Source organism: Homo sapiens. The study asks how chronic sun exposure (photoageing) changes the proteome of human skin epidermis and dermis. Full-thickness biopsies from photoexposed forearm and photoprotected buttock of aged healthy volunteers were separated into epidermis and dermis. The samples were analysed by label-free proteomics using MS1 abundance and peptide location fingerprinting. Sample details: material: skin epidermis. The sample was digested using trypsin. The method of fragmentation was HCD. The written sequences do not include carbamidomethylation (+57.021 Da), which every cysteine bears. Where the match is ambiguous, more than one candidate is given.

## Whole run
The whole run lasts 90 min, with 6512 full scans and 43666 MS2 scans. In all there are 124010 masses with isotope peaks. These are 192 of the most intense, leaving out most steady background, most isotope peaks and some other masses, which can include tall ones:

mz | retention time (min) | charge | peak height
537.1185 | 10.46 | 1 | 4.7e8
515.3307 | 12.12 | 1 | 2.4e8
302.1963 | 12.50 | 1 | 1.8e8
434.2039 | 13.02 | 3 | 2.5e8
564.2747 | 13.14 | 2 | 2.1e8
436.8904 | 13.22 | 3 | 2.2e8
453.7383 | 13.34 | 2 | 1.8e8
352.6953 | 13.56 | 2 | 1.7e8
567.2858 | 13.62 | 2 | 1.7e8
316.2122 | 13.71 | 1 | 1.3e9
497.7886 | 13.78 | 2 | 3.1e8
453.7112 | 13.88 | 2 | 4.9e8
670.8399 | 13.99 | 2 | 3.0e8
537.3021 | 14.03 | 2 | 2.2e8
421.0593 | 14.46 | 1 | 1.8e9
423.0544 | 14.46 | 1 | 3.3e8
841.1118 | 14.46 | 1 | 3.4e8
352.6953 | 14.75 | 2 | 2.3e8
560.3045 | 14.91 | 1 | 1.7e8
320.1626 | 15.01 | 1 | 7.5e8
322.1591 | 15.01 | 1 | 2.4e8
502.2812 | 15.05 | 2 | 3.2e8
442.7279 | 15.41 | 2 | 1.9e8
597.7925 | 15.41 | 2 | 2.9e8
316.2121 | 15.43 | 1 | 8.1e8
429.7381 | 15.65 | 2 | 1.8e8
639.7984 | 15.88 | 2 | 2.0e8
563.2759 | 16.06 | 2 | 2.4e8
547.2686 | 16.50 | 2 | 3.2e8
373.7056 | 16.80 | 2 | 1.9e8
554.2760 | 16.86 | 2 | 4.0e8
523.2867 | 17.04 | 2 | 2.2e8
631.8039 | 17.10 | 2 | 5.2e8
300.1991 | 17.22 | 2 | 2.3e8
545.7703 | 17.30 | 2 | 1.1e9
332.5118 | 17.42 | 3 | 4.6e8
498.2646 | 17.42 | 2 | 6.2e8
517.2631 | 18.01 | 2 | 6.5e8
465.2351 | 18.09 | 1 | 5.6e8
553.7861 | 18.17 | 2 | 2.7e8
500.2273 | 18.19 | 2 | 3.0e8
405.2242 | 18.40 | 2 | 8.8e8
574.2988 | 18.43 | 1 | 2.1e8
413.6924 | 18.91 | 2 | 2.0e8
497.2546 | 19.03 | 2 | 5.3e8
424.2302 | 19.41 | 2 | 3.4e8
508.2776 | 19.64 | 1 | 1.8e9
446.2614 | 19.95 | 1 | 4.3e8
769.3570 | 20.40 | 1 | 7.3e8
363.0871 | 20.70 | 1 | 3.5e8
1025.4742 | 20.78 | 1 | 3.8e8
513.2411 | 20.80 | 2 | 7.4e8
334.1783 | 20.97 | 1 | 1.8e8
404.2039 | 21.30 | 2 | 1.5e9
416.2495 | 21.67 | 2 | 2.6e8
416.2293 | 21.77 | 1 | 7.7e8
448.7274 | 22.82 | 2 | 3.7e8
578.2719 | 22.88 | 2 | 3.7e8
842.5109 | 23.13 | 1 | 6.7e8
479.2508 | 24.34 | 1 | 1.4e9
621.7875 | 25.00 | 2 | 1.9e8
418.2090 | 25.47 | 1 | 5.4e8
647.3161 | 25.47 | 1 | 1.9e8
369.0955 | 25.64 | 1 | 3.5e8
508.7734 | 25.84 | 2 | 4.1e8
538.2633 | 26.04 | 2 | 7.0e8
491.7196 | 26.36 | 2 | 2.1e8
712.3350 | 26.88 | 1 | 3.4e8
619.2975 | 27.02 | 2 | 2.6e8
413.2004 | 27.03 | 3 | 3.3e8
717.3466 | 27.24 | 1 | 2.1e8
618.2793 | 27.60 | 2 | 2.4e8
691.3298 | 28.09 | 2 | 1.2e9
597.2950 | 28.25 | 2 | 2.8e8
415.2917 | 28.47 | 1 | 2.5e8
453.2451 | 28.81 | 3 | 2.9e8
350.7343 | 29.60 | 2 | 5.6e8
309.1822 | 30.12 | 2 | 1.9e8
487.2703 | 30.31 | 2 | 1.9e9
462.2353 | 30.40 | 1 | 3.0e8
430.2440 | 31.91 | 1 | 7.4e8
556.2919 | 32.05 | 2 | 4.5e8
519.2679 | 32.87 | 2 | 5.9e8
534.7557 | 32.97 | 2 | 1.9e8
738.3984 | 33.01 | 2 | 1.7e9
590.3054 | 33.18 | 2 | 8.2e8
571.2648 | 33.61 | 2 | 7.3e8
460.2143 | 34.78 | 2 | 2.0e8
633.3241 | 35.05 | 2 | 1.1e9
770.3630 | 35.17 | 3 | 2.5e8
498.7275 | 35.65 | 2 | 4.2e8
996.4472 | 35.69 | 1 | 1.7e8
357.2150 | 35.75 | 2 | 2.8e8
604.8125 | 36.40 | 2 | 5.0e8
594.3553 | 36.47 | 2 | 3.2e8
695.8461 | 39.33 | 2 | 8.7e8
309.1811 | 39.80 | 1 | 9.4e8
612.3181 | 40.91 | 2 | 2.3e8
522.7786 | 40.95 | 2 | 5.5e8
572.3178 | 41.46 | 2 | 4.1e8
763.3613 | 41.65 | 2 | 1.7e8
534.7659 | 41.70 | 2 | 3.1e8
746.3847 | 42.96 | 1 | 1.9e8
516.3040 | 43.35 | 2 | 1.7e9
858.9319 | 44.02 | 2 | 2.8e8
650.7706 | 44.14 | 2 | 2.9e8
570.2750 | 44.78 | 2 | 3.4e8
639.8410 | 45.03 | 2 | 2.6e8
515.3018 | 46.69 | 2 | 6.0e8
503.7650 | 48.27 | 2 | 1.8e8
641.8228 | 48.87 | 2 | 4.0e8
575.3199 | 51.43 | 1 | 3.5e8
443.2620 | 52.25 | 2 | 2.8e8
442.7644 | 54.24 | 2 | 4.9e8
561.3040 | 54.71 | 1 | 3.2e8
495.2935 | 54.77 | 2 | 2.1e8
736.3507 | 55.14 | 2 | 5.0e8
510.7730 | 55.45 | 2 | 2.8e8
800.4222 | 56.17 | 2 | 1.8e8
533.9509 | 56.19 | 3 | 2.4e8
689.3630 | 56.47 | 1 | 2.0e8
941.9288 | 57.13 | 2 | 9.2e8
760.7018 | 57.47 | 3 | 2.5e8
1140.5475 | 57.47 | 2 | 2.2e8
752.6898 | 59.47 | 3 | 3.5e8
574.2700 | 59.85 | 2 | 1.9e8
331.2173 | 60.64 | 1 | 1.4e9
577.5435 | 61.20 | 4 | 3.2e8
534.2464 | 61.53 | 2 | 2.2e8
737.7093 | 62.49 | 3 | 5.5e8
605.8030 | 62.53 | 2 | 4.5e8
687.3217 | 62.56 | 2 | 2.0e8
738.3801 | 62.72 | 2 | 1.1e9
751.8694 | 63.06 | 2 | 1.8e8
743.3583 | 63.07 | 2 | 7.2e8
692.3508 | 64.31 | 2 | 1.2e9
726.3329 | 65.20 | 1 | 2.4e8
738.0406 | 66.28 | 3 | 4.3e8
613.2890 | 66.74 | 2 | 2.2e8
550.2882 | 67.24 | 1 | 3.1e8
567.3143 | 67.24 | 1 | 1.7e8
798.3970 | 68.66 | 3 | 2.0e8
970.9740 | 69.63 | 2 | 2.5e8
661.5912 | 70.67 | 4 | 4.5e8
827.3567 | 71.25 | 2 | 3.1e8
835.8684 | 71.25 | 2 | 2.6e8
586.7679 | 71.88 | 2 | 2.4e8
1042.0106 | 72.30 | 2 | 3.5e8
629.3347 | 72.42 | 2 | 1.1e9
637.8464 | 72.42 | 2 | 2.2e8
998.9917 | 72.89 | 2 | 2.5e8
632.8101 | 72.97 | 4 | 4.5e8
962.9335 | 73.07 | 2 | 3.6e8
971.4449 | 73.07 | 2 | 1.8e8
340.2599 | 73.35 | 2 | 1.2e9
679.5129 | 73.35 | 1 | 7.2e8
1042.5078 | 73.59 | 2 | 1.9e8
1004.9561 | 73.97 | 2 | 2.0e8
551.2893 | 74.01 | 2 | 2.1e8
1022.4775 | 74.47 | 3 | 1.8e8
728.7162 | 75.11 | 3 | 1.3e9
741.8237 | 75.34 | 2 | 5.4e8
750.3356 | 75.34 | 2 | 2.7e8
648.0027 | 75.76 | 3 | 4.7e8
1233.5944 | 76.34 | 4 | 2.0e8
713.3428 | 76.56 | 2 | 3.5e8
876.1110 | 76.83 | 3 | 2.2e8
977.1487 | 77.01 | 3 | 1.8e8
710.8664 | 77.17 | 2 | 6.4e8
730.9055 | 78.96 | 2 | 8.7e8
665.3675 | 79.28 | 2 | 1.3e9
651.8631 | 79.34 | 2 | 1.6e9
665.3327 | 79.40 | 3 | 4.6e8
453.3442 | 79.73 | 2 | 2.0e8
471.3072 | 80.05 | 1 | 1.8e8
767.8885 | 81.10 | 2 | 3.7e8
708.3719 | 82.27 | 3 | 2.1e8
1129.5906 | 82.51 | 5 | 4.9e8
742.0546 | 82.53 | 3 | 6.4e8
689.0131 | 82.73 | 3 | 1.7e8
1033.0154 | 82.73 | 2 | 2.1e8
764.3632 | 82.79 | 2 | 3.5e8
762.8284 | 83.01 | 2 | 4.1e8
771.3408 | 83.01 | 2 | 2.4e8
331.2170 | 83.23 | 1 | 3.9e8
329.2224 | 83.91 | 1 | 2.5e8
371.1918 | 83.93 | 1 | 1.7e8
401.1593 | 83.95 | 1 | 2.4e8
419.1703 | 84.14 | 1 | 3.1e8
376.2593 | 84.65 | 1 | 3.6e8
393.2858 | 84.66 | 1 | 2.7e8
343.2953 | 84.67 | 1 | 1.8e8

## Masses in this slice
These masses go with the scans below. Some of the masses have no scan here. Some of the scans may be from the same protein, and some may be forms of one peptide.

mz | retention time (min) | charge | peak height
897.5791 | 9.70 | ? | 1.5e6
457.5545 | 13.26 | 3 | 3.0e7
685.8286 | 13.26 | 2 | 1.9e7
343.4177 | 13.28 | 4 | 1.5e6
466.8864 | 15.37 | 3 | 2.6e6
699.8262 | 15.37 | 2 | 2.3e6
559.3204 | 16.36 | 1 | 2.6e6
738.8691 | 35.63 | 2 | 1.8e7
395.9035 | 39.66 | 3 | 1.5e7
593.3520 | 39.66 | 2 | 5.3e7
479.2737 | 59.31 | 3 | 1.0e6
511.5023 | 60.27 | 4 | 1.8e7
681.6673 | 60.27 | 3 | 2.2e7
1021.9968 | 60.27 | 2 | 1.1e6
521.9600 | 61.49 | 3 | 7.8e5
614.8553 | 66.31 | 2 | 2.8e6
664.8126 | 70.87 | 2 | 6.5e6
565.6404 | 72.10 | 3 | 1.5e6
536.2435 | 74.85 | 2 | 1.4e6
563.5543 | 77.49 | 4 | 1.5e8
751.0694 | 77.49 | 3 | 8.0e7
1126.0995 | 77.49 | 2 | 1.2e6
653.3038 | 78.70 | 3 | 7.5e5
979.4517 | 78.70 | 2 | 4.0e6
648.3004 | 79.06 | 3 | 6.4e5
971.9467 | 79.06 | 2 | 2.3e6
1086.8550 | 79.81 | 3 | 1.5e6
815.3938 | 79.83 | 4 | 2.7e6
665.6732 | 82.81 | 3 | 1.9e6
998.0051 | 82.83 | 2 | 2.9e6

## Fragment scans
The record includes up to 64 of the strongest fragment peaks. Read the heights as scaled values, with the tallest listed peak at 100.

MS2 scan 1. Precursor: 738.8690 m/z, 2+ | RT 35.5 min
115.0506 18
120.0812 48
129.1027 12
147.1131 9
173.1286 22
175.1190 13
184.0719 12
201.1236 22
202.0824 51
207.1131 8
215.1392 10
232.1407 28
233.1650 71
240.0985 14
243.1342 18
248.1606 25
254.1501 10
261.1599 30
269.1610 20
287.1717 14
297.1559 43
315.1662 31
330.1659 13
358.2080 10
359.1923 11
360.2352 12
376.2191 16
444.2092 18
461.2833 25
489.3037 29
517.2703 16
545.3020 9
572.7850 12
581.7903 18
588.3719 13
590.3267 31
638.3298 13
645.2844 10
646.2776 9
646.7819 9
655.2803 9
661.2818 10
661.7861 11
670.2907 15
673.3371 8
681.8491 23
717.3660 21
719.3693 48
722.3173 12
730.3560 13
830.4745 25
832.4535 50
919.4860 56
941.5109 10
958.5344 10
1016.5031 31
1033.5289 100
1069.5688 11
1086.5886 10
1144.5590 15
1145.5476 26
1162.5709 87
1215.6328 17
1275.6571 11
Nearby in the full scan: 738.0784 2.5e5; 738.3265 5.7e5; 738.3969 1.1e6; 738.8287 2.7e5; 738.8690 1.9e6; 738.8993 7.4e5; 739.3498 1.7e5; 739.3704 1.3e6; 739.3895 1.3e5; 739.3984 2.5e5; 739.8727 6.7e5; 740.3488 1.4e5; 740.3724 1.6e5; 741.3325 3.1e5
Best match: [+43.0058]-ASLENSLEETKGR
How sure: highly likely
Other candidates: none in contention
Ion assignments: 115.05 [b1+], 173.13 [internal SL-CO], 175.12 [y1+], 184.07 [b2-H2O+], 201.12 [internal SL], 202.08 [b2+], 215.14 [internal LE-CO], 232.14 [y2+], 243.13 [internal LE], 287.17 [a3+], 297.16 [b3-H2O+], 315.17 [b3+], 330.17 [internal SLE], 359.19 [internal ETK], 360.24 [y3+], 444.21 [b4+], 461.28 [y4+], 517.27 [y9++], 572.79 [y10-H2O++], 581.79 [y10++], 590.33 [y5+], 638.33 [y11++], 645.28 [b6+], 673.34 [y12-NH3++], 681.85 [y12++], 719.37 [y6+], 730.36 [precursor-NH3++], 832.45 [y7+], 919.49 [y8+], 1016.50 [y9-NH3+], 1033.53 [y9+], 1144.56 [y10-H2O+], 1145.55 [y10-NH3+], 1162.57 [y10+], 1275.66 [y11+]

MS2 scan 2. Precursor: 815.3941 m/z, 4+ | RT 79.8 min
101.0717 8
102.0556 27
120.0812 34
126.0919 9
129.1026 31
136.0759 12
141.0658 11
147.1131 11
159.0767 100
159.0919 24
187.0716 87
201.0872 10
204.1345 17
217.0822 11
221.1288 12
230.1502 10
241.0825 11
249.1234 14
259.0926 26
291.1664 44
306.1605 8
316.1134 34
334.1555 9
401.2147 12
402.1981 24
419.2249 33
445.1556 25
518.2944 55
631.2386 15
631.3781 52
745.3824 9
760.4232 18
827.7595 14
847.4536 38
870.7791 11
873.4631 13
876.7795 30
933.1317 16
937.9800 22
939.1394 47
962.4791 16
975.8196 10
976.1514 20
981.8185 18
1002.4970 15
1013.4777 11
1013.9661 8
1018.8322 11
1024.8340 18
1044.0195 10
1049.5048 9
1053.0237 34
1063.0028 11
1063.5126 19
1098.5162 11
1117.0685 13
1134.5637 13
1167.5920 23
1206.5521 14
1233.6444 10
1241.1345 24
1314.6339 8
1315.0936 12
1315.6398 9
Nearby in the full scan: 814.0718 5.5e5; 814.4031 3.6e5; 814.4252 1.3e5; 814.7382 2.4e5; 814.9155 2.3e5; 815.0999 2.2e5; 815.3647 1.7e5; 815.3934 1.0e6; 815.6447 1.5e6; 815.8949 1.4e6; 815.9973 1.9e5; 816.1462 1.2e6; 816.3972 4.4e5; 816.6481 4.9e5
Best match: DAEEWFFTKTEELNREVATN[+0.9840]SELVQSGK
How sure: almost certain
Other candidates: none in contention
Ion assignments: 101.07 [immonium Q], 102.06 [immonium E], 120.08 [immonium F], 129.10 [y1-H2O+], 147.11 [y1+], 159.08 [a2+], 159.09 [immonium W], 187.07 [b2+], 201.09 [internal AE], 204.13 [y2+], 217.08 [internal TN[+0.9840]], 221.13 [internal FT-CO], 230.15 [internal TK], 241.08 [internal EE-H2O], 249.12 [internal FT], 259.09 [internal EE], 291.17 [y3+], 306.16 [internal WF-CO], 316.11 [b3+], 334.16 [internal WF], 401.21 [y4-H2O+], 402.20 [y4-NH3+], 419.22 [y4+], 445.16 [b4+], 518.29 [y5+], 631.24 [b5+], 631.38 [y6+], 760.42 [y7+], 827.76 [y22+++], 847.45 [y8+], 873.46 [y16++], 876.78 [y23+++], 937.98 [y17++], 962.48 [y9+], 981.82 [y25+++], 1002.50 [y18++], 1013.48 [b16++], 1024.83 [y26+++], 1044.02 [y19-H2O++], 1053.02 [y19++], 1063.00 [b17++], 1063.51 [b17++ iso1], 1098.52 [b18++], 1117.07 [y20++], 1134.56 [y11+], 1167.59 [y21++], 1206.55 [b20++], 1233.64 [y12+], 1241.13 [y22++]

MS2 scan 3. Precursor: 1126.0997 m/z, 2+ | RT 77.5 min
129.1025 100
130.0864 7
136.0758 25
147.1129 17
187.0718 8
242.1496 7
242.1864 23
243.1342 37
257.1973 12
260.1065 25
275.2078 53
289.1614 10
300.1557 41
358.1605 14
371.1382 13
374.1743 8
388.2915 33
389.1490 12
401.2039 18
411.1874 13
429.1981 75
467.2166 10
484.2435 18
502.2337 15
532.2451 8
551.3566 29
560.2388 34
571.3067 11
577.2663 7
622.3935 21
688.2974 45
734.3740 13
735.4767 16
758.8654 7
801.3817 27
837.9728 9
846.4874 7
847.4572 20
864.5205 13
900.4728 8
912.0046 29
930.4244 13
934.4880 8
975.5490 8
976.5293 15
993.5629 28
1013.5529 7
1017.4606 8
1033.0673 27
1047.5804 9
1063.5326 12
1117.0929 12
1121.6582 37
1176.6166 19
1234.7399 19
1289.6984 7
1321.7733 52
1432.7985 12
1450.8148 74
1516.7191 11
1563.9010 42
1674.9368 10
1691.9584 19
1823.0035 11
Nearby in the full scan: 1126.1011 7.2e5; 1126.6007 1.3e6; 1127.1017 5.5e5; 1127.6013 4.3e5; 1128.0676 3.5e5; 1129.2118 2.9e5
Best match: ADLEMQIESLKEELAYLKK
How sure: almost certain
Other candidates: none in contention
Ion assignments: 129.10 [y1-H2O+], 130.09 [y1-NH3+], 136.08 [immonium Y], 147.11 [y1+], 187.07 [b2+], 242.15 [internal QI], 242.19 [internal LK], 243.13 [internal LE], 257.20 [y2-H2O+], 260.11 [internal MQ], 275.21 [y2+], 300.16 [b3+], 358.16 [internal DLE], 371.14 [internal EMQ-H2O], 374.17 [internal LEM], 388.29 [y3+], 389.15 [internal EMQ], 401.20 [a4+], 411.19 [b4-H2O+], 429.20 [b4+], 502.23 [internal LEMQ], 532.25 [a5+], 551.36 [y4+], 560.24 [b5+], 622.39 [y5+], 688.30 [b6+], 735.48 [y6+], 758.87 [b13++], 801.38 [b7+], 837.97 [y14-NH3++], 846.49 [y14++], 864.52 [y7+], 912.00 [y15++], 930.42 [b8+], 975.55 [y8-H2O+], 976.53 [y16++], 993.56 [y8+], 1017.46 [b9+], 1033.07 [y17++], 1117.09 [precursor-H2O++], 1121.66 [y9+], 1234.74 [y10+], 1321.77 [y11+], 1432.80 [y12-H2O+], 1450.81 [y12+], 1516.72 [b13+], 1563.90 [y13+], 1674.94 [y14-NH3+], 1691.96 [y14+], 1823.00 [y15+]

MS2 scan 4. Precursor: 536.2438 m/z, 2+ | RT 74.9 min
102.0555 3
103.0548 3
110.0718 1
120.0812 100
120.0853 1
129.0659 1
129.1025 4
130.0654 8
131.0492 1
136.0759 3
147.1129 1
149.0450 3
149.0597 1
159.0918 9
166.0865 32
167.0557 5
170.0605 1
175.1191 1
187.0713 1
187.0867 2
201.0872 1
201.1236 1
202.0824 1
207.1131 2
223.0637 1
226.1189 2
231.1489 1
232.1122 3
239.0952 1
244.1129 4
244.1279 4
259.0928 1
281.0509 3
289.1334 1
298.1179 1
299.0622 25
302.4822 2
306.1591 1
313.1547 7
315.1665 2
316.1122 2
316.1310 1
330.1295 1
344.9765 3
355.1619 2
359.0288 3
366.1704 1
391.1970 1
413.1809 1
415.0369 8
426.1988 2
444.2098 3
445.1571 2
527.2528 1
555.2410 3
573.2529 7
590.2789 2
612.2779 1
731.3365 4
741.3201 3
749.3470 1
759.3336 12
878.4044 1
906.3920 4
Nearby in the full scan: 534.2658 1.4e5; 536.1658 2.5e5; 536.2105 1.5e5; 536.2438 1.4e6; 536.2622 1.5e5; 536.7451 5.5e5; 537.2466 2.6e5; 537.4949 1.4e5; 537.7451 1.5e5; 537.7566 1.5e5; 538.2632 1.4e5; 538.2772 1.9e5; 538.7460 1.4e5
Best match: KDAEEWFF
How sure: almost certain
Other candidates: none in contention
Ion assignments: 102.06 [immonium E], 120.08 [immonium F], 159.09 [immonium W], 166.09 [y1+], 187.07 [internal DA], 201.09 [internal AE], 226.12 [b2-H2O+], 244.13 [b2+], 259.09 [internal EE], 298.12 [internal EW-H2O], 313.15 [y2+], 315.17 [b3+], 316.11 [internal DAE], 316.13 [internal EW], 330.13 [internal AEE], 426.20 [b4-H2O+], 444.21 [b4+], 445.16 [internal DAEE], 555.24 [b5-H2O+], 573.25 [b5+], 731.34 [a6+], 741.32 [b6-H2O+], 759.33 [b6+], 878.40 [a7+], 906.39 [b7+]

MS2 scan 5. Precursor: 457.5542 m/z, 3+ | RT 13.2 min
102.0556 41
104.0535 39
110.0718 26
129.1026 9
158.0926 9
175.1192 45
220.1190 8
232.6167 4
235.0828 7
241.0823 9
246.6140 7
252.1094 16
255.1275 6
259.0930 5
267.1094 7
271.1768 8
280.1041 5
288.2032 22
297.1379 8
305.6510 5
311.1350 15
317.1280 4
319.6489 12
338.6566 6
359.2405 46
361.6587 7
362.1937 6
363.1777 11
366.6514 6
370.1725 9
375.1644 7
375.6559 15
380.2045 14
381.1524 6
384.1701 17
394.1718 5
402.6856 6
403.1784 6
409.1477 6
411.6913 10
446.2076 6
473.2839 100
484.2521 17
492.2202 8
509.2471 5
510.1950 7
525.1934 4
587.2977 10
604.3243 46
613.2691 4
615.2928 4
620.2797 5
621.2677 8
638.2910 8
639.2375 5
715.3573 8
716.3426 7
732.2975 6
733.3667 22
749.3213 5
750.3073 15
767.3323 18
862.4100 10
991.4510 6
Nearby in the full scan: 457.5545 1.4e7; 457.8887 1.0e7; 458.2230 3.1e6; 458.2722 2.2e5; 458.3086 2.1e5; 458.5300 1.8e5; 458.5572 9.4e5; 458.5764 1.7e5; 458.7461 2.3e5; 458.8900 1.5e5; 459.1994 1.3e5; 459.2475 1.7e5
Best match: KNHEEEMNALR
How sure: almost certain
Other candidates: none in contention
Ion assignments: 102.06 [immonium E], 104.05 [immonium M], 110.07 [immonium H], 158.09 [y1-NH3+], 175.12 [y1+], 241.08 [internal EE-H2O], 246.61 [b4-NH3++], 252.11 [internal NH], 255.13 [b4++], 259.09 [internal EE], 267.11 [internal HE], 271.18 [y2-NH3+], 288.20 [y2+], 311.14 [b5-NH3++], 317.13 [internal MNA], 319.65 [b5++], 359.24 [y3+], 362.19 [b3-H2O+], 363.18 [b3-NH3+], 375.16 [b6-H2O++], 375.66 [b6-NH3++], 380.20 [b3+], 381.15 [internal NHE], 384.17 [b6++], 473.28 [y4+], 492.22 [b4-NH3+], 509.25 [b4+], 510.20 [internal NHEE], 525.19 [internal HEEE], 587.30 [y5-NH3+], 604.32 [y5+], 613.27 [y10-NH3++], 620.28 [b5-H2O+], 621.27 [b5-NH3+], 638.29 [b5+], 715.36 [y6-H2O+], 716.34 [y6-NH3+], 733.37 [y6+], 749.32 [b6-H2O+], 750.31 [b6-NH3+], 767.33 [b6+], 862.41 [y7+], 991.45 [y8+]

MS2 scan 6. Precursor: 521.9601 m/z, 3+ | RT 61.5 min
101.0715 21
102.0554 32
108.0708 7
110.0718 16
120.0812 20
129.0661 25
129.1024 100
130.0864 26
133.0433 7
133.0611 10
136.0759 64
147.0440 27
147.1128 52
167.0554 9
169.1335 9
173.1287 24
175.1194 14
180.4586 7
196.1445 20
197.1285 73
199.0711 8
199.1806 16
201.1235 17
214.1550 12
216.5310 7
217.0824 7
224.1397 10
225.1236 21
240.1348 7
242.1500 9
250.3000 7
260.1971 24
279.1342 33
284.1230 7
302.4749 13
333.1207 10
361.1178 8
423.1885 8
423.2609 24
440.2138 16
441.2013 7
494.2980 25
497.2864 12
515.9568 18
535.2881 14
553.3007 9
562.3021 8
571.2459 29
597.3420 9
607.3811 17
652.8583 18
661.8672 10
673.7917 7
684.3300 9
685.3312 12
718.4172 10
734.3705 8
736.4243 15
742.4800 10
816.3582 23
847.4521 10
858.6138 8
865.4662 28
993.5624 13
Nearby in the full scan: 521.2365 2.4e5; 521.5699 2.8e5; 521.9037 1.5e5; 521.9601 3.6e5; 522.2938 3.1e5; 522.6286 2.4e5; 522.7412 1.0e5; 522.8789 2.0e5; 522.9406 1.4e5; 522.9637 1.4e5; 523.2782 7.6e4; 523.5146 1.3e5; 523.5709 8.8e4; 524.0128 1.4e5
Best match: QIESLKEELAYLK
How sure: almost certain
Other candidates: none in contention
Ion assignments: 101.07 [a1+], 102.06 [immonium E], 129.10 [y1-H2O+], 130.09 [y1-NH3+], 136.08 [immonium Y], 147.11 [y1+], 173.13 [internal SL-CO], 199.07 [internal ES-H2O], 201.12 [internal SL], 214.16 [a2+], 217.08 [internal ES], 224.14 [b2-H2O+], 225.12 [b2-NH3+], 242.15 [b2+], 260.20 [y2+], 423.26 [y3+], 440.21 [b4-H2O+], 441.20 [b4-NH3+], 494.30 [y4+], 497.29 [y8++], 515.96 [precursor-H2O+++], 553.30 [b5-H2O+], 562.30 [b10-H2O++], 597.34 [y10++], 607.38 [y5+], 652.86 [y11-H2O++], 661.87 [y11++], 736.42 [y6+], 847.45 [y7-H2O+], 865.47 [y7+], 993.56 [y8+]

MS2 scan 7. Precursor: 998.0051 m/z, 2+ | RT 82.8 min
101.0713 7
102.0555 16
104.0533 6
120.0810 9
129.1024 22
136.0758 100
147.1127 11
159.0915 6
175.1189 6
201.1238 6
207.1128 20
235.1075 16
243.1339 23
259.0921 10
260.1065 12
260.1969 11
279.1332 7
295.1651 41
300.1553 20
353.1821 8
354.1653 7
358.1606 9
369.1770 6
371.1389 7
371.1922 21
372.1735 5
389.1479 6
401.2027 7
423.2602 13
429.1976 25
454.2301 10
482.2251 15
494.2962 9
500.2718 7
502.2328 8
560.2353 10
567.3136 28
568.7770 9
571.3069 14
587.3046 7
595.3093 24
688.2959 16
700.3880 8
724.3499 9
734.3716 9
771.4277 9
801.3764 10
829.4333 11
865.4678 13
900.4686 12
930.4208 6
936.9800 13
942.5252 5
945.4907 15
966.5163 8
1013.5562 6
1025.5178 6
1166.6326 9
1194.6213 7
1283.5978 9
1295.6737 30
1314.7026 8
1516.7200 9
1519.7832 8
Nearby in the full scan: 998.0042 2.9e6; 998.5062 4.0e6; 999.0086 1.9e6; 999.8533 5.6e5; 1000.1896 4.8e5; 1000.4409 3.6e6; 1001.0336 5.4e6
Against scan 3, this peptide measures about 256.19 Da lighter. Recurring here: scan 3's b3+, b4+, b5+, b6+, b7+, b8+ and b13+. Shifted by that mass: scan 3's y4+ to 295.17 (y2+ here), y9+ to 865.47 (y7+ here), y12+ to 1194.62 (y10+ here).
Best match: ADLEMQIESLKEELAYL
How sure: almost certain
Other candidates: none in contention
Ion assignments: 101.07 [immonium Q], 102.06 [immonium E], 104.05 [immonium M], 136.08 [immonium Y], 295.17 [y2+], 300.16 [b3+], 353.18 [internal QIE-H2O], 354.17 [internal EEL-H2O], 358.16 [internal DLE], 371.14 [internal EMQ-H2O], 371.19 [internal QIE], 372.17 [internal EEL], 389.15 [internal EMQ], 401.20 [a4+], 429.20 [b4+], 500.27 [internal LKEE], 502.23 [internal LEMQ], 560.24 [b5+], 688.30 [b6+], 801.38 [b7+], 865.47 [y7+], 930.42 [b8+], 1194.62 [y10+], 1516.72 [b13+]

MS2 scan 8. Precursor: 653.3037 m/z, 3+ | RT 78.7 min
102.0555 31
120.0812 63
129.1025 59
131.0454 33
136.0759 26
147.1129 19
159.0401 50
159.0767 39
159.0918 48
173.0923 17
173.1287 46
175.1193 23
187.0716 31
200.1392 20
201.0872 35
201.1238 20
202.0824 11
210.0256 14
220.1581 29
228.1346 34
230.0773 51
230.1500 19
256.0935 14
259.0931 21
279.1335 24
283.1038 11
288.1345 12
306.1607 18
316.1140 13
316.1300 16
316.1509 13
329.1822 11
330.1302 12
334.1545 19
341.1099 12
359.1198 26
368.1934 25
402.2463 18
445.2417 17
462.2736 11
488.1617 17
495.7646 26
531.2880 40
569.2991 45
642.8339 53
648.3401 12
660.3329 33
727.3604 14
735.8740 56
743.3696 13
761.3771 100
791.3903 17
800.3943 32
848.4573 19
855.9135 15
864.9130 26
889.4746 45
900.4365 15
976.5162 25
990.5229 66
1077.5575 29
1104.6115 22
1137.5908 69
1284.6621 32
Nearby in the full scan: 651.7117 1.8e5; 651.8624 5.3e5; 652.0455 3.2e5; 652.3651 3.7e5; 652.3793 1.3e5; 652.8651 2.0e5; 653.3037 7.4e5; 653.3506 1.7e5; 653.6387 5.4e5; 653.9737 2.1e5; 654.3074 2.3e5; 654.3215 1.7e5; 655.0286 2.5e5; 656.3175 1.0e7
Best match: [+43.0058]-DAEEWFFTKTEELNR
How sure: highly likely
Other candidates: none in contention
Ion assignments: 102.06 [immonium E], 120.08 [immonium F], 131.05 [a1+], 159.04 [b1+], 159.09 [immonium W], 173.09 [internal AE-CO], 175.12 [y1+], 200.14 [internal LN-CO], 201.09 [internal AE], 202.08 [a2+], 228.13 [internal LN], 230.08 [b2+], 230.15 [internal TK], 259.09 [internal EE], 288.13 [internal EW-CO], 306.16 [internal WF-CO], 316.13 [internal EW], 330.13 [internal AEE], 334.15 [internal WF], 341.11 [b3-H2O+], 359.12 [b3+], 402.25 [y3+], 445.24 [y7++], 488.16 [b4+], 495.76 [y8++], 531.29 [y4+], 569.30 [y9++], 642.83 [y10++], 660.33 [y5+], 727.36 [y11-NH3++], 735.87 [y11++], 743.37 [y6-H2O+], 761.38 [y6+], 791.39 [y12-H2O++], 800.39 [y12++], 855.91 [y13-H2O++], 864.91 [y13++], 889.47 [y7+], 900.44 [y14++], 990.52 [y8+], 1137.59 [y9+], 1284.66 [y10+]

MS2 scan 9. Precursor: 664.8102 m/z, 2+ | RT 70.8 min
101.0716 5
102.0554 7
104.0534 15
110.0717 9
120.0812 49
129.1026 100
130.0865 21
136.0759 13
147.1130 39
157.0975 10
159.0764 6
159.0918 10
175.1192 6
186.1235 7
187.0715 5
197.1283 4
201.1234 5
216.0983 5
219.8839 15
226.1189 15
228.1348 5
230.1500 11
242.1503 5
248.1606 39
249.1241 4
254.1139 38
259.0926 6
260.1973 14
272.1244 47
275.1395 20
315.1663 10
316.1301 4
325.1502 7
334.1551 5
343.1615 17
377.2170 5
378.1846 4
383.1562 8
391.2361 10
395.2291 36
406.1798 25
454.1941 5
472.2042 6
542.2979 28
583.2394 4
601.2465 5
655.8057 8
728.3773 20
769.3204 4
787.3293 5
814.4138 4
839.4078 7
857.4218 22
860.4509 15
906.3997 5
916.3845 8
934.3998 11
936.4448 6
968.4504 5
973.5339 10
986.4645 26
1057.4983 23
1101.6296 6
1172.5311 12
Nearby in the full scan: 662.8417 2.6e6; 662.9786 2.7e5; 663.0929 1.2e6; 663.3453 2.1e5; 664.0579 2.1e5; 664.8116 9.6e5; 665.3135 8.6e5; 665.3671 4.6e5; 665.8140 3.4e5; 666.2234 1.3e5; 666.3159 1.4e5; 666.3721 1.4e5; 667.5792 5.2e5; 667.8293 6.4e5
Best match: [+27.9949]-KDAEEWFFTK
How sure: highly likely
Other candidates: none in contention
Ion assignments: 102.06 [immonium E], 120.08 [immonium F], 129.10 [a1+], 130.09 [y1-NH3+], 147.11 [y1+], 157.10 [b1+], 159.08 [internal DA-CO], 159.09 [immonium W], 187.07 [internal DA], 230.15 [y2-H2O+], 248.16 [y2+], 249.12 [internal FT], 254.11 [b2-H2O+], 259.09 [internal EE], 272.12 [b2+], 315.17 [a3+], 316.13 [internal EW], 325.15 [b3-H2O+], 334.16 [internal WF], 343.16 [b3+], 377.22 [y3-H2O+], 395.23 [y3+], 454.19 [b4-H2O+], 472.20 [b4+], 542.30 [y4+], 583.24 [b5-H2O+], 601.25 [b5+], 655.81 [precursor-H2O++], 728.38 [y5+], 769.32 [b6-H2O+], 787.33 [b6+], 839.41 [y6-H2O+], 857.42 [y6+], 906.40 [a7+], 916.38 [b7-H2O+], 934.40 [b7+], 968.45 [y7-H2O+], 986.46 [y7+], 1057.50 [y8+], 1172.53 [y9+]

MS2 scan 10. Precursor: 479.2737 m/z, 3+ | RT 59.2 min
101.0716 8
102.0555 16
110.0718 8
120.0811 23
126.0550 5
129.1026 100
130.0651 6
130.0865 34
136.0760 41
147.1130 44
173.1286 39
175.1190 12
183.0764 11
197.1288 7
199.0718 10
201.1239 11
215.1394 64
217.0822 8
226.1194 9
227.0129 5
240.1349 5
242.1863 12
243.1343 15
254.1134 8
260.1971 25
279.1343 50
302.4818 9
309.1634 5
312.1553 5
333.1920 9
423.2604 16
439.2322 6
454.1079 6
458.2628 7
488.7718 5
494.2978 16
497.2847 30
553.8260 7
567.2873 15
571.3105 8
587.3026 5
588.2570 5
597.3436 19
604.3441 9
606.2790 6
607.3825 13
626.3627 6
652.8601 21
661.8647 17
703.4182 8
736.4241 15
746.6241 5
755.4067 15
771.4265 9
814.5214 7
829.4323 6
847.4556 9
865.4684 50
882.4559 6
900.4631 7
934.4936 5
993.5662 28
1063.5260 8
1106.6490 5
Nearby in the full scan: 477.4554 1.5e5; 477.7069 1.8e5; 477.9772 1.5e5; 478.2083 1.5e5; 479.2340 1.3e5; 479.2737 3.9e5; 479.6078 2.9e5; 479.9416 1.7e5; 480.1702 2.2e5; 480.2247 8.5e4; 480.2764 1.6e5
Compared with scan 6, the neutral mass is about 128.06 Da lighter. The peaks in common include that scan's y4+, y5+, y6+, y7+, y8+, y8++, y10++ and y11++.
Best match: IESLKEELAYLK
How sure: almost certain
Other candidates: none in contention
Ion assignments: 102.06 [immonium E], 129.10 [y1-H2O+], 130.09 [y1-NH3+], 136.08 [immonium Y], 147.11 [y1+], 173.13 [internal SL-CO], 199.07 [internal ES-H2O], 201.12 [internal SL], 215.14 [a2+], 217.08 [internal ES], 242.19 [y2-H2O+], 243.13 [b2+], 260.20 [y2+], 312.16 [b3-H2O+], 423.26 [y3+], 458.26 [internal ESLK], 488.77 [y8-NH3++], 494.30 [y4+], 497.28 [y8++], 553.83 [y9++], 597.34 [y10++], 607.38 [y5+], 652.86 [y11-H2O++], 661.86 [y11++], 736.42 [y6+], 829.43 [b7+], 847.46 [y7-H2O+], 865.47 [y7+], 993.57 [y8+], 1106.65 [y9+]

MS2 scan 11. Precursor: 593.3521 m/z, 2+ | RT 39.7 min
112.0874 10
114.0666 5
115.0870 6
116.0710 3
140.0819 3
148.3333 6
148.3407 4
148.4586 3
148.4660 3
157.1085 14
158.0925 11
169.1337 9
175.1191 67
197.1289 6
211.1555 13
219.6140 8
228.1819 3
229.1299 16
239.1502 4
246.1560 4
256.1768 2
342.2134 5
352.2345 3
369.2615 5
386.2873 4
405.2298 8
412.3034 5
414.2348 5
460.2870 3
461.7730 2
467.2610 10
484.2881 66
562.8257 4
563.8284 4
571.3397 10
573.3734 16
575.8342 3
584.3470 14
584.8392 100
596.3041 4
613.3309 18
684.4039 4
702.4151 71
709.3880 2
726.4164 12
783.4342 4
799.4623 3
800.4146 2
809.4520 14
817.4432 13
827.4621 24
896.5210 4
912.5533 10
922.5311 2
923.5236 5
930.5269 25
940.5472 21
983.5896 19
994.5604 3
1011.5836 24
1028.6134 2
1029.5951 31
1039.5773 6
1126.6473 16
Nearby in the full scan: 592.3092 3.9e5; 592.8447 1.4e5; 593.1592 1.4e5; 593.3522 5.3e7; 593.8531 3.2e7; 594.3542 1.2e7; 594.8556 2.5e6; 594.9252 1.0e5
Best match: RVLDELTLAR
How sure: almost certain
Other candidates: none in contention
Ion assignments: 112.09 [immonium R-NH3], 157.11 [y1-H2O+], 158.09 [y1-NH3+], 175.12 [y1+], 228.18 [a2+], 229.13 [y2-NH3+], 239.15 [b2-NH3+], 246.16 [y2+], 256.18 [b2+], 342.21 [y3-NH3+], 352.23 [b3-NH3+], 369.26 [b3+], 405.23 [b7-H2O++], 414.23 [b7++], 460.29 [y4+], 461.77 [b8-H2O++], 467.26 [b4-NH3+], 484.29 [b4+], 573.37 [y5+], 584.35 [precursor-H2O++], 584.84 [precursor-NH3++], 596.30 [b5-NH3+], 613.33 [b5+], 684.40 [y6-H2O+], 702.42 [y6+], 709.39 [b6-NH3+], 726.42 [b6+], 799.46 [a7+], 800.41 [y7-NH3+], 809.45 [b7-H2O+], 817.44 [y7+], 827.46 [b7+], 912.55 [a8+], 922.53 [b8-H2O+], 923.52 [b8-NH3+], 930.53 [y8+], 940.55 [b8+], 983.59 [a9+], 994.56 [b9-NH3+], 1011.58 [b9+], 1029.60 [y9+]

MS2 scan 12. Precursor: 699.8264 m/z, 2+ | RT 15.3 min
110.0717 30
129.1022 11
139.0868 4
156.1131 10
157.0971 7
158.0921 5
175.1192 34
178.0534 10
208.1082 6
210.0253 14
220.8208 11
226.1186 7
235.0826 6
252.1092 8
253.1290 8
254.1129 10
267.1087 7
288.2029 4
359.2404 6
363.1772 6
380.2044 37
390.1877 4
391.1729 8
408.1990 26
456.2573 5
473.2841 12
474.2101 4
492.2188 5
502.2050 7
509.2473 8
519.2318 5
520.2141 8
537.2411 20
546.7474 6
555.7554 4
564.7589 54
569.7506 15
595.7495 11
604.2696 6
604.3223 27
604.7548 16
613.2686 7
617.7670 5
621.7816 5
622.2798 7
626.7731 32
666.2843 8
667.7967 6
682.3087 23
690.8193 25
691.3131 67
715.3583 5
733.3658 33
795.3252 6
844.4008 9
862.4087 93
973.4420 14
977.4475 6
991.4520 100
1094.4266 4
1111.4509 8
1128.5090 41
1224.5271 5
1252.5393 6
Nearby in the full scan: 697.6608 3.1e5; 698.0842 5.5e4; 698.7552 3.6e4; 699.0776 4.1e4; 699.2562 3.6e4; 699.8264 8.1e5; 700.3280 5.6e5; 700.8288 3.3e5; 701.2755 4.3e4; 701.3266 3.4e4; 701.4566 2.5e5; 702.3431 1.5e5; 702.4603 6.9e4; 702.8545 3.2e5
Compared with scan 5, the neutral mass is about 28.00 Da heavier. Recurring here: that scan's y1+, y2+, y3+, y4+, y5+, y6+, y7+ and y8+. Moved by the same mass: scan 5's b3+ to 408.20, b4+ to 537.24, b5+ to 666.28, b6+ to 795.33.
Best match: [+27.9949]-KNHEEEMNALR
How sure: highly likely
Other candidates: none in contention
Ion assignments: 110.07 [immonium H], 129.10 [a1+], 157.10 [b1+], 158.09 [y1-NH3+], 175.12 [y1+], 252.11 [internal NH], 253.13 [b2-H2O+], 254.11 [b2-NH3+], 267.11 [internal HE], 288.20 [y2+], 359.24 [y3+], 380.20 [a3+], 390.19 [b3-H2O+], 391.17 [b3-NH3+], 408.20 [b3+], 456.26 [y4-NH3+], 473.28 [y4+], 509.25 [a4+], 519.23 [b4-H2O+], 520.21 [b4-NH3+], 537.24 [b4+], 555.76 [y9-H2O++], 564.76 [y9++], 604.32 [y5+], 613.27 [y10-NH3++], 621.78 [y10++], 622.28 [y10++ iso1], 666.28 [b5+], 690.82 [precursor-H2O++], 691.31 [precursor-NH3++], 715.36 [y6-H2O+], 733.37 [y6+], 795.33 [b6+], 844.40 [y7-H2O+], 862.41 [y7+], 973.44 [y8-H2O+], 991.45 [y8+], 1094.43 [b9-NH3+], 1111.45 [b9+], 1128.51 [y9+], 1224.53 [b10+]

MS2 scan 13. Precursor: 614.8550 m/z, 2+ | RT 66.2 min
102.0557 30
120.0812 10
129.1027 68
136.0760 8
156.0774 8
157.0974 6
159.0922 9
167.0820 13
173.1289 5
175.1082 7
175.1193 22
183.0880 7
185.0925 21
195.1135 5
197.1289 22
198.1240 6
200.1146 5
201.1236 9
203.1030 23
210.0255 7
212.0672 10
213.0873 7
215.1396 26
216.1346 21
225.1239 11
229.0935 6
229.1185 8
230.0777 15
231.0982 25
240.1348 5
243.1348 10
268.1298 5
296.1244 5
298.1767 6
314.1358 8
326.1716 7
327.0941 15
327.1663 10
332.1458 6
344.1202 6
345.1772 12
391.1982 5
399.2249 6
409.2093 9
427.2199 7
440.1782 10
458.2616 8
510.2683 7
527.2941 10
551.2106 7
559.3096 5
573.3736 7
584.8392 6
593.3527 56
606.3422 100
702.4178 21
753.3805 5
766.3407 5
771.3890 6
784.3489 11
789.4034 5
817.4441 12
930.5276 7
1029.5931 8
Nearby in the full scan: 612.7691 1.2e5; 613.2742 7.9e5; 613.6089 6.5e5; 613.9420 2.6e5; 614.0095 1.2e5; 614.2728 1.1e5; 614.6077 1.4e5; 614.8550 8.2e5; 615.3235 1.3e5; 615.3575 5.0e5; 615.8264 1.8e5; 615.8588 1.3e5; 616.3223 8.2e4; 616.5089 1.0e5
Relative to scan 11, the neutral mass is about 43.01 Da heavier. The peaks in common include scan 11's y1+, y5+, y6+, y7+, y8+ and y9+. Shifted by that mass: scan 11's b4+ to 527.29.
Best match: [+43.0058]-RVLDELTLAR
How sure: more likely than not
Other candidates: none in contention
Ion assignments: 102.06 [immonium E], 175.12 [y1+], 200.11 [b1+], 510.27 [b4-NH3+], 527.29 [b4+], 573.37 [y5+], 606.34 [precursor-NH3++], 702.42 [y6+], 817.44 [y7+], 930.53 [y8+], 1029.59 [y9+]

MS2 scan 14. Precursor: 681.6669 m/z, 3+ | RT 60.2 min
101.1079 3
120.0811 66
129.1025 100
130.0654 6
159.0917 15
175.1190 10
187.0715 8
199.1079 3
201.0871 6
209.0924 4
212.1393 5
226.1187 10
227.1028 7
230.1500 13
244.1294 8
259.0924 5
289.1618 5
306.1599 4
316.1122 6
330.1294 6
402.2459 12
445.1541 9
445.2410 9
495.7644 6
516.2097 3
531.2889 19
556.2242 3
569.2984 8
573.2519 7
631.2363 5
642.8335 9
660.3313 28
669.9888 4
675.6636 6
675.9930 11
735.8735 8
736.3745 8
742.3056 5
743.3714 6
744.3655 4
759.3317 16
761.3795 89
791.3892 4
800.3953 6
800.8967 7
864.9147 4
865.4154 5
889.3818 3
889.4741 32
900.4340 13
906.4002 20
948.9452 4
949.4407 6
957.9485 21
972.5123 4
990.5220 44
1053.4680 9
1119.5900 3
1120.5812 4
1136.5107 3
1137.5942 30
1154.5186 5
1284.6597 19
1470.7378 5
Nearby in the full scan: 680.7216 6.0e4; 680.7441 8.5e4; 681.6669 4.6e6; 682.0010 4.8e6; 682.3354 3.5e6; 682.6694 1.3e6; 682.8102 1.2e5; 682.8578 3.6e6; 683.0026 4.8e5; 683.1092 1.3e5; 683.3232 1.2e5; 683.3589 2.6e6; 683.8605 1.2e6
Compared with scan 4, this peptide measures about 971.51 Da heavier. The peaks in common include that scan's b2+, b5+, b6+ and b7+. Moved by the same mass: scan 4's y1+ to 1137.59 (y9+ here), y2+ to 1284.66 (y10+ here).
Best match: KDAEEWFFTKTEELNR
How sure: almost certain
Other candidates: none in contention
Ion assignments: 101.11 [a1+], 120.08 [immonium F], 159.09 [immonium W], 175.12 [y1+], 187.07 [internal DA], 201.09 [internal AE], 212.14 [internal TK-H2O], 226.12 [b2-H2O+], 227.10 [b2-NH3+], 230.15 [internal TK], 244.13 [b2+], 259.09 [internal EE], 289.16 [y2+], 316.11 [internal DAE], 330.13 [internal AEE], 402.25 [y3+], 445.15 [internal DAEE], 445.24 [y7++], 495.76 [y8++], 516.21 [internal AEEW], 531.29 [y4+], 556.22 [b5-NH3+], 569.30 [y9++], 573.25 [b5+], 642.83 [y10++], 660.33 [y5+], 675.66 [precursor-H2O+++], 675.99 [precursor-NH3+++], 735.87 [y11++], 736.37 [y11++ iso1], 742.31 [b6-NH3+], 743.37 [y6-H2O+], 759.33 [b6+], 761.38 [y6+], 791.39 [y12-H2O++], 800.40 [y12++], 800.90 [y12++ iso1], 864.91 [y13++], 865.42 [y13++ iso1], 889.38 [b7-NH3+], 889.47 [y7+], 900.43 [y14++], 906.40 [b7+], 948.95 [y15-H2O++], 949.44 [y15-NH3++], 957.95 [y15++], 972.51 [y8-H2O+], 990.52 [y8+], 1053.47 [b8+], 1119.59 [y9-H2O+], 1136.51 [b9-H2O+], 1137.59 [y9+], 1154.52 [b9+], 1284.66 [y10+], 1470.74 [y11+]

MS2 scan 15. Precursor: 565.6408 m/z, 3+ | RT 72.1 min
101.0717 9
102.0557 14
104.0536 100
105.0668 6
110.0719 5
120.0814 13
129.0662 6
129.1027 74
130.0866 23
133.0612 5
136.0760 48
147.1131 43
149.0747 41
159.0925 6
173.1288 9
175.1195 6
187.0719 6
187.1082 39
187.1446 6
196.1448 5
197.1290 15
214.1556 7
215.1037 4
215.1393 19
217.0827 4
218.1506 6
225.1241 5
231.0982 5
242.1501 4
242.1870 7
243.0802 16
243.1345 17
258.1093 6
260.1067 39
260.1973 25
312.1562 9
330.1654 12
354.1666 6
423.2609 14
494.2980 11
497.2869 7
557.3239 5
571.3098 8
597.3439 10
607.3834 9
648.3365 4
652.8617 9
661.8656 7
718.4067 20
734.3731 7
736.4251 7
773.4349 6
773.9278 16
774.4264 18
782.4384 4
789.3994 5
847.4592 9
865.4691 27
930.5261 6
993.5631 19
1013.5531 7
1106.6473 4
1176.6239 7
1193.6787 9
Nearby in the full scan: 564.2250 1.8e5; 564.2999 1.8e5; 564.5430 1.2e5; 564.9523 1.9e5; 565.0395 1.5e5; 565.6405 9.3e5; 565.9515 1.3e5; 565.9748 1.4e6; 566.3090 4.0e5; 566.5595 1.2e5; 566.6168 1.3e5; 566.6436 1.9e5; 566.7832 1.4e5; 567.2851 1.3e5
Compared with scan 6, this peptide measures about 131.04 Da heavier. Shared peaks include that scan's y4+, y5+, y6+, y7+, y8+, y8++, y10++ and y11++.
Best match: MQIESLKEELAYLK
How sure: almost certain
Other candidates: none in contention
Ion assignments: 101.07 [immonium Q], 102.06 [immonium E], 104.05 [immonium M], 129.10 [y1-H2O+], 130.09 [y1-NH3+], 136.08 [immonium Y], 147.11 [y1+], 214.16 [internal QI-CO], 215.14 [internal IE-CO], 217.08 [internal ES], 225.12 [internal IE-H2O], 242.15 [internal QI], 242.19 [y2-H2O+], 243.08 [b2-NH3+], 243.13 [internal IE], 260.11 [b2+], 260.20 [y2+], 312.16 [internal IES-H2O], 330.17 [internal IES], 423.26 [y3+], 494.30 [y4+], 497.29 [y8++], 597.34 [y10++], 607.38 [y5+], 652.86 [y11-H2O++], 661.87 [y11++], 718.41 [y12++], 736.43 [y6+], 773.43 [y13-H2O++], 773.93 [y13-NH3++], 774.43 [y13-NH3++ iso1], 782.44 [y13++], 847.46 [y7-H2O+], 865.47 [y7+], 993.56 [y8+], 1106.65 [y9+], 1193.68 [y10+]

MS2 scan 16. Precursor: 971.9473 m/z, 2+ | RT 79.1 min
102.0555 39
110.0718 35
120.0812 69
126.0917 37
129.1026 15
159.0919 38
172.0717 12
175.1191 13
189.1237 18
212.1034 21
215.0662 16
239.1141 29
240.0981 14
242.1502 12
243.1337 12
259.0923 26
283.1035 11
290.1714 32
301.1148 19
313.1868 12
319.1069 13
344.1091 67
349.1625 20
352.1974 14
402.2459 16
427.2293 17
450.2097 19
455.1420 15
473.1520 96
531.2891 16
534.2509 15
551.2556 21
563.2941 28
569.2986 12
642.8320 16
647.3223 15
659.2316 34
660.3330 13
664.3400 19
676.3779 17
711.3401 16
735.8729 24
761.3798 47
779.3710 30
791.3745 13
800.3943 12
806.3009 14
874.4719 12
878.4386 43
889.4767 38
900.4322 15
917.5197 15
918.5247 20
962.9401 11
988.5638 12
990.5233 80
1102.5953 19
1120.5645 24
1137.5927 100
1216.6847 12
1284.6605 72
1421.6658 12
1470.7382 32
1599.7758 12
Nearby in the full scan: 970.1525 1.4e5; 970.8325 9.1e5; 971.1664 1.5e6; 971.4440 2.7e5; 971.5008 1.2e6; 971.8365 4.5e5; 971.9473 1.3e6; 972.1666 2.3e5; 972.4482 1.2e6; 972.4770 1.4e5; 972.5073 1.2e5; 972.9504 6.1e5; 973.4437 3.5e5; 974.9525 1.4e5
Against scan 8, this peptide measures about 15.01 Da lighter. Recurring here: scan 8's y8+, y9+, y9++, y10+, y10++, y11++, y12++ and y14++. Shifted by that mass: that scan's b2+ to 215.07, b3+ to 344.11, b4+ to 473.15.
Best match: [+27.9949]-DAEEWFFTKTEELNR
How sure: highly likely
Other candidates: none in contention
Ion assignments: 102.06 [immonium E], 120.08 [immonium F], 159.09 [immonium W], 175.12 [y1+], 215.07 [b2+], 243.13 [internal EL], 259.09 [internal EE], 344.11 [b3+], 402.25 [y3+], 455.14 [b4-H2O+], 473.15 [b4+], 531.29 [y4+], 569.30 [y9++], 642.83 [y10++], 659.23 [b5+], 660.33 [y5+], 735.87 [y11++], 761.38 [y6+], 800.39 [y12++], 806.30 [b6+], 889.48 [y7+], 900.43 [y14++], 962.94 [precursor-H2O++], 990.52 [y8+], 1120.56 [y9-NH3+], 1137.59 [y9+], 1284.66 [y10+], 1470.74 [y11+], 1599.78 [y12+]

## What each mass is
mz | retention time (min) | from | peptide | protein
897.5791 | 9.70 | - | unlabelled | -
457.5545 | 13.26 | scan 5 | KNHEEEMNALR | KRT14 (or a close relative)
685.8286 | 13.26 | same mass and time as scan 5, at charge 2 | KNHEEEMNALR | KRT14 (or a close relative)
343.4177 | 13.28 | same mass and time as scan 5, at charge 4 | KNHEEEMNALR | KRT14 (or a close relative)
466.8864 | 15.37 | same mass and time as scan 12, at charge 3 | [+27.9949]-KNHEEEMNALR | KRT14 (or a close relative)
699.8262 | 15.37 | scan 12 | [+27.9949]-KNHEEEMNALR | KRT14 (or a close relative)
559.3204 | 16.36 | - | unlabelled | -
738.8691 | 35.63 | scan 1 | [+43.0058]-ASLENSLEETKGR | KRT14 (or a close relative)
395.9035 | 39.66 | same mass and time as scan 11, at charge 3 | RVLDELTLAR | KRT14 (or a close relative)
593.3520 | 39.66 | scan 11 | RVLDELTLAR | KRT14 (or a close relative)
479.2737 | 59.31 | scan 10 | IESLKEELAYLK | KRT14 (or a close relative)
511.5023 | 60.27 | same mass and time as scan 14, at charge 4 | KDAEEWFFTKTEELNR | KRT14 (or a close relative)
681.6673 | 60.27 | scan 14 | KDAEEWFFTKTEELNR | KRT14 (or a close relative)
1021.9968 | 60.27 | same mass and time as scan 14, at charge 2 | KDAEEWFFTKTEELNR | KRT14 (or a close relative)
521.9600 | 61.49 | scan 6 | QIESLKEELAYLK | KRT14 (or a close relative)
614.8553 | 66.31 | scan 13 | [+43.0058]-RVLDELTLAR (uncertain) | KRT14 (or a close relative), if the peptide is right
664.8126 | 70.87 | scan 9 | [+27.9949]-KDAEEWFFTK | KRT14 (or a close relative)
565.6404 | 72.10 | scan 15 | MQIESLKEELAYLK | KRT14 (or a close relative)
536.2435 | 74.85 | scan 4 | KDAEEWFF | KRT14 (or a close relative)
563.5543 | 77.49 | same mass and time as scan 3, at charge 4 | ADLEMQIESLKEELAYLKK | KRT14 (or a close relative)
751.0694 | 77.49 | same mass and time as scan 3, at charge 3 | ADLEMQIESLKEELAYLKK | KRT14 (or a close relative)
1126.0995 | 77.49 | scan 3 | ADLEMQIESLKEELAYLKK | KRT14 (or a close relative)
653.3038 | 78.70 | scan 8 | [+43.0058]-DAEEWFFTKTEELNR | KRT14 (or a close relative)
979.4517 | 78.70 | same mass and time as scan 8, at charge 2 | [+43.0058]-DAEEWFFTKTEELNR | KRT14 (or a close relative)
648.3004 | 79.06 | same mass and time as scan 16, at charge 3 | [+27.9949]-DAEEWFFTKTEELNR | KRT14 (or a close relative)
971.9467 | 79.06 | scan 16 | [+27.9949]-DAEEWFFTKTEELNR | KRT14 (or a close relative)
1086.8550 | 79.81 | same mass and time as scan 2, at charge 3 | DAEEWFFTKTEELNREVATN[+0.9840]SELVQSGK | KRT14 (or a close relative)
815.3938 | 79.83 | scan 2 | DAEEWFFTKTEELNREVATN[+0.9840]SELVQSGK | KRT14 (or a close relative)
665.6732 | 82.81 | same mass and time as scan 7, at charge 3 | ADLEMQIESLKEELAYL | KRT14 (or a close relative)
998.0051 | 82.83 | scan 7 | ADLEMQIESLKEELAYL | KRT14 (or a close relative)

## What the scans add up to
- Scans 1, 2, 3, 4, 5, 6, 7, 8, 9, 10, 11, 12, 14, 15 and 16: 13 peptides of Keratin, type I cytoskeletal 14 (KRT14, P02533). These scans cover residues 223-261, 300-328 and 353-365 of its 472 residues. 3 of the peptides could also come from a close relative. Scan 13 may belong here too.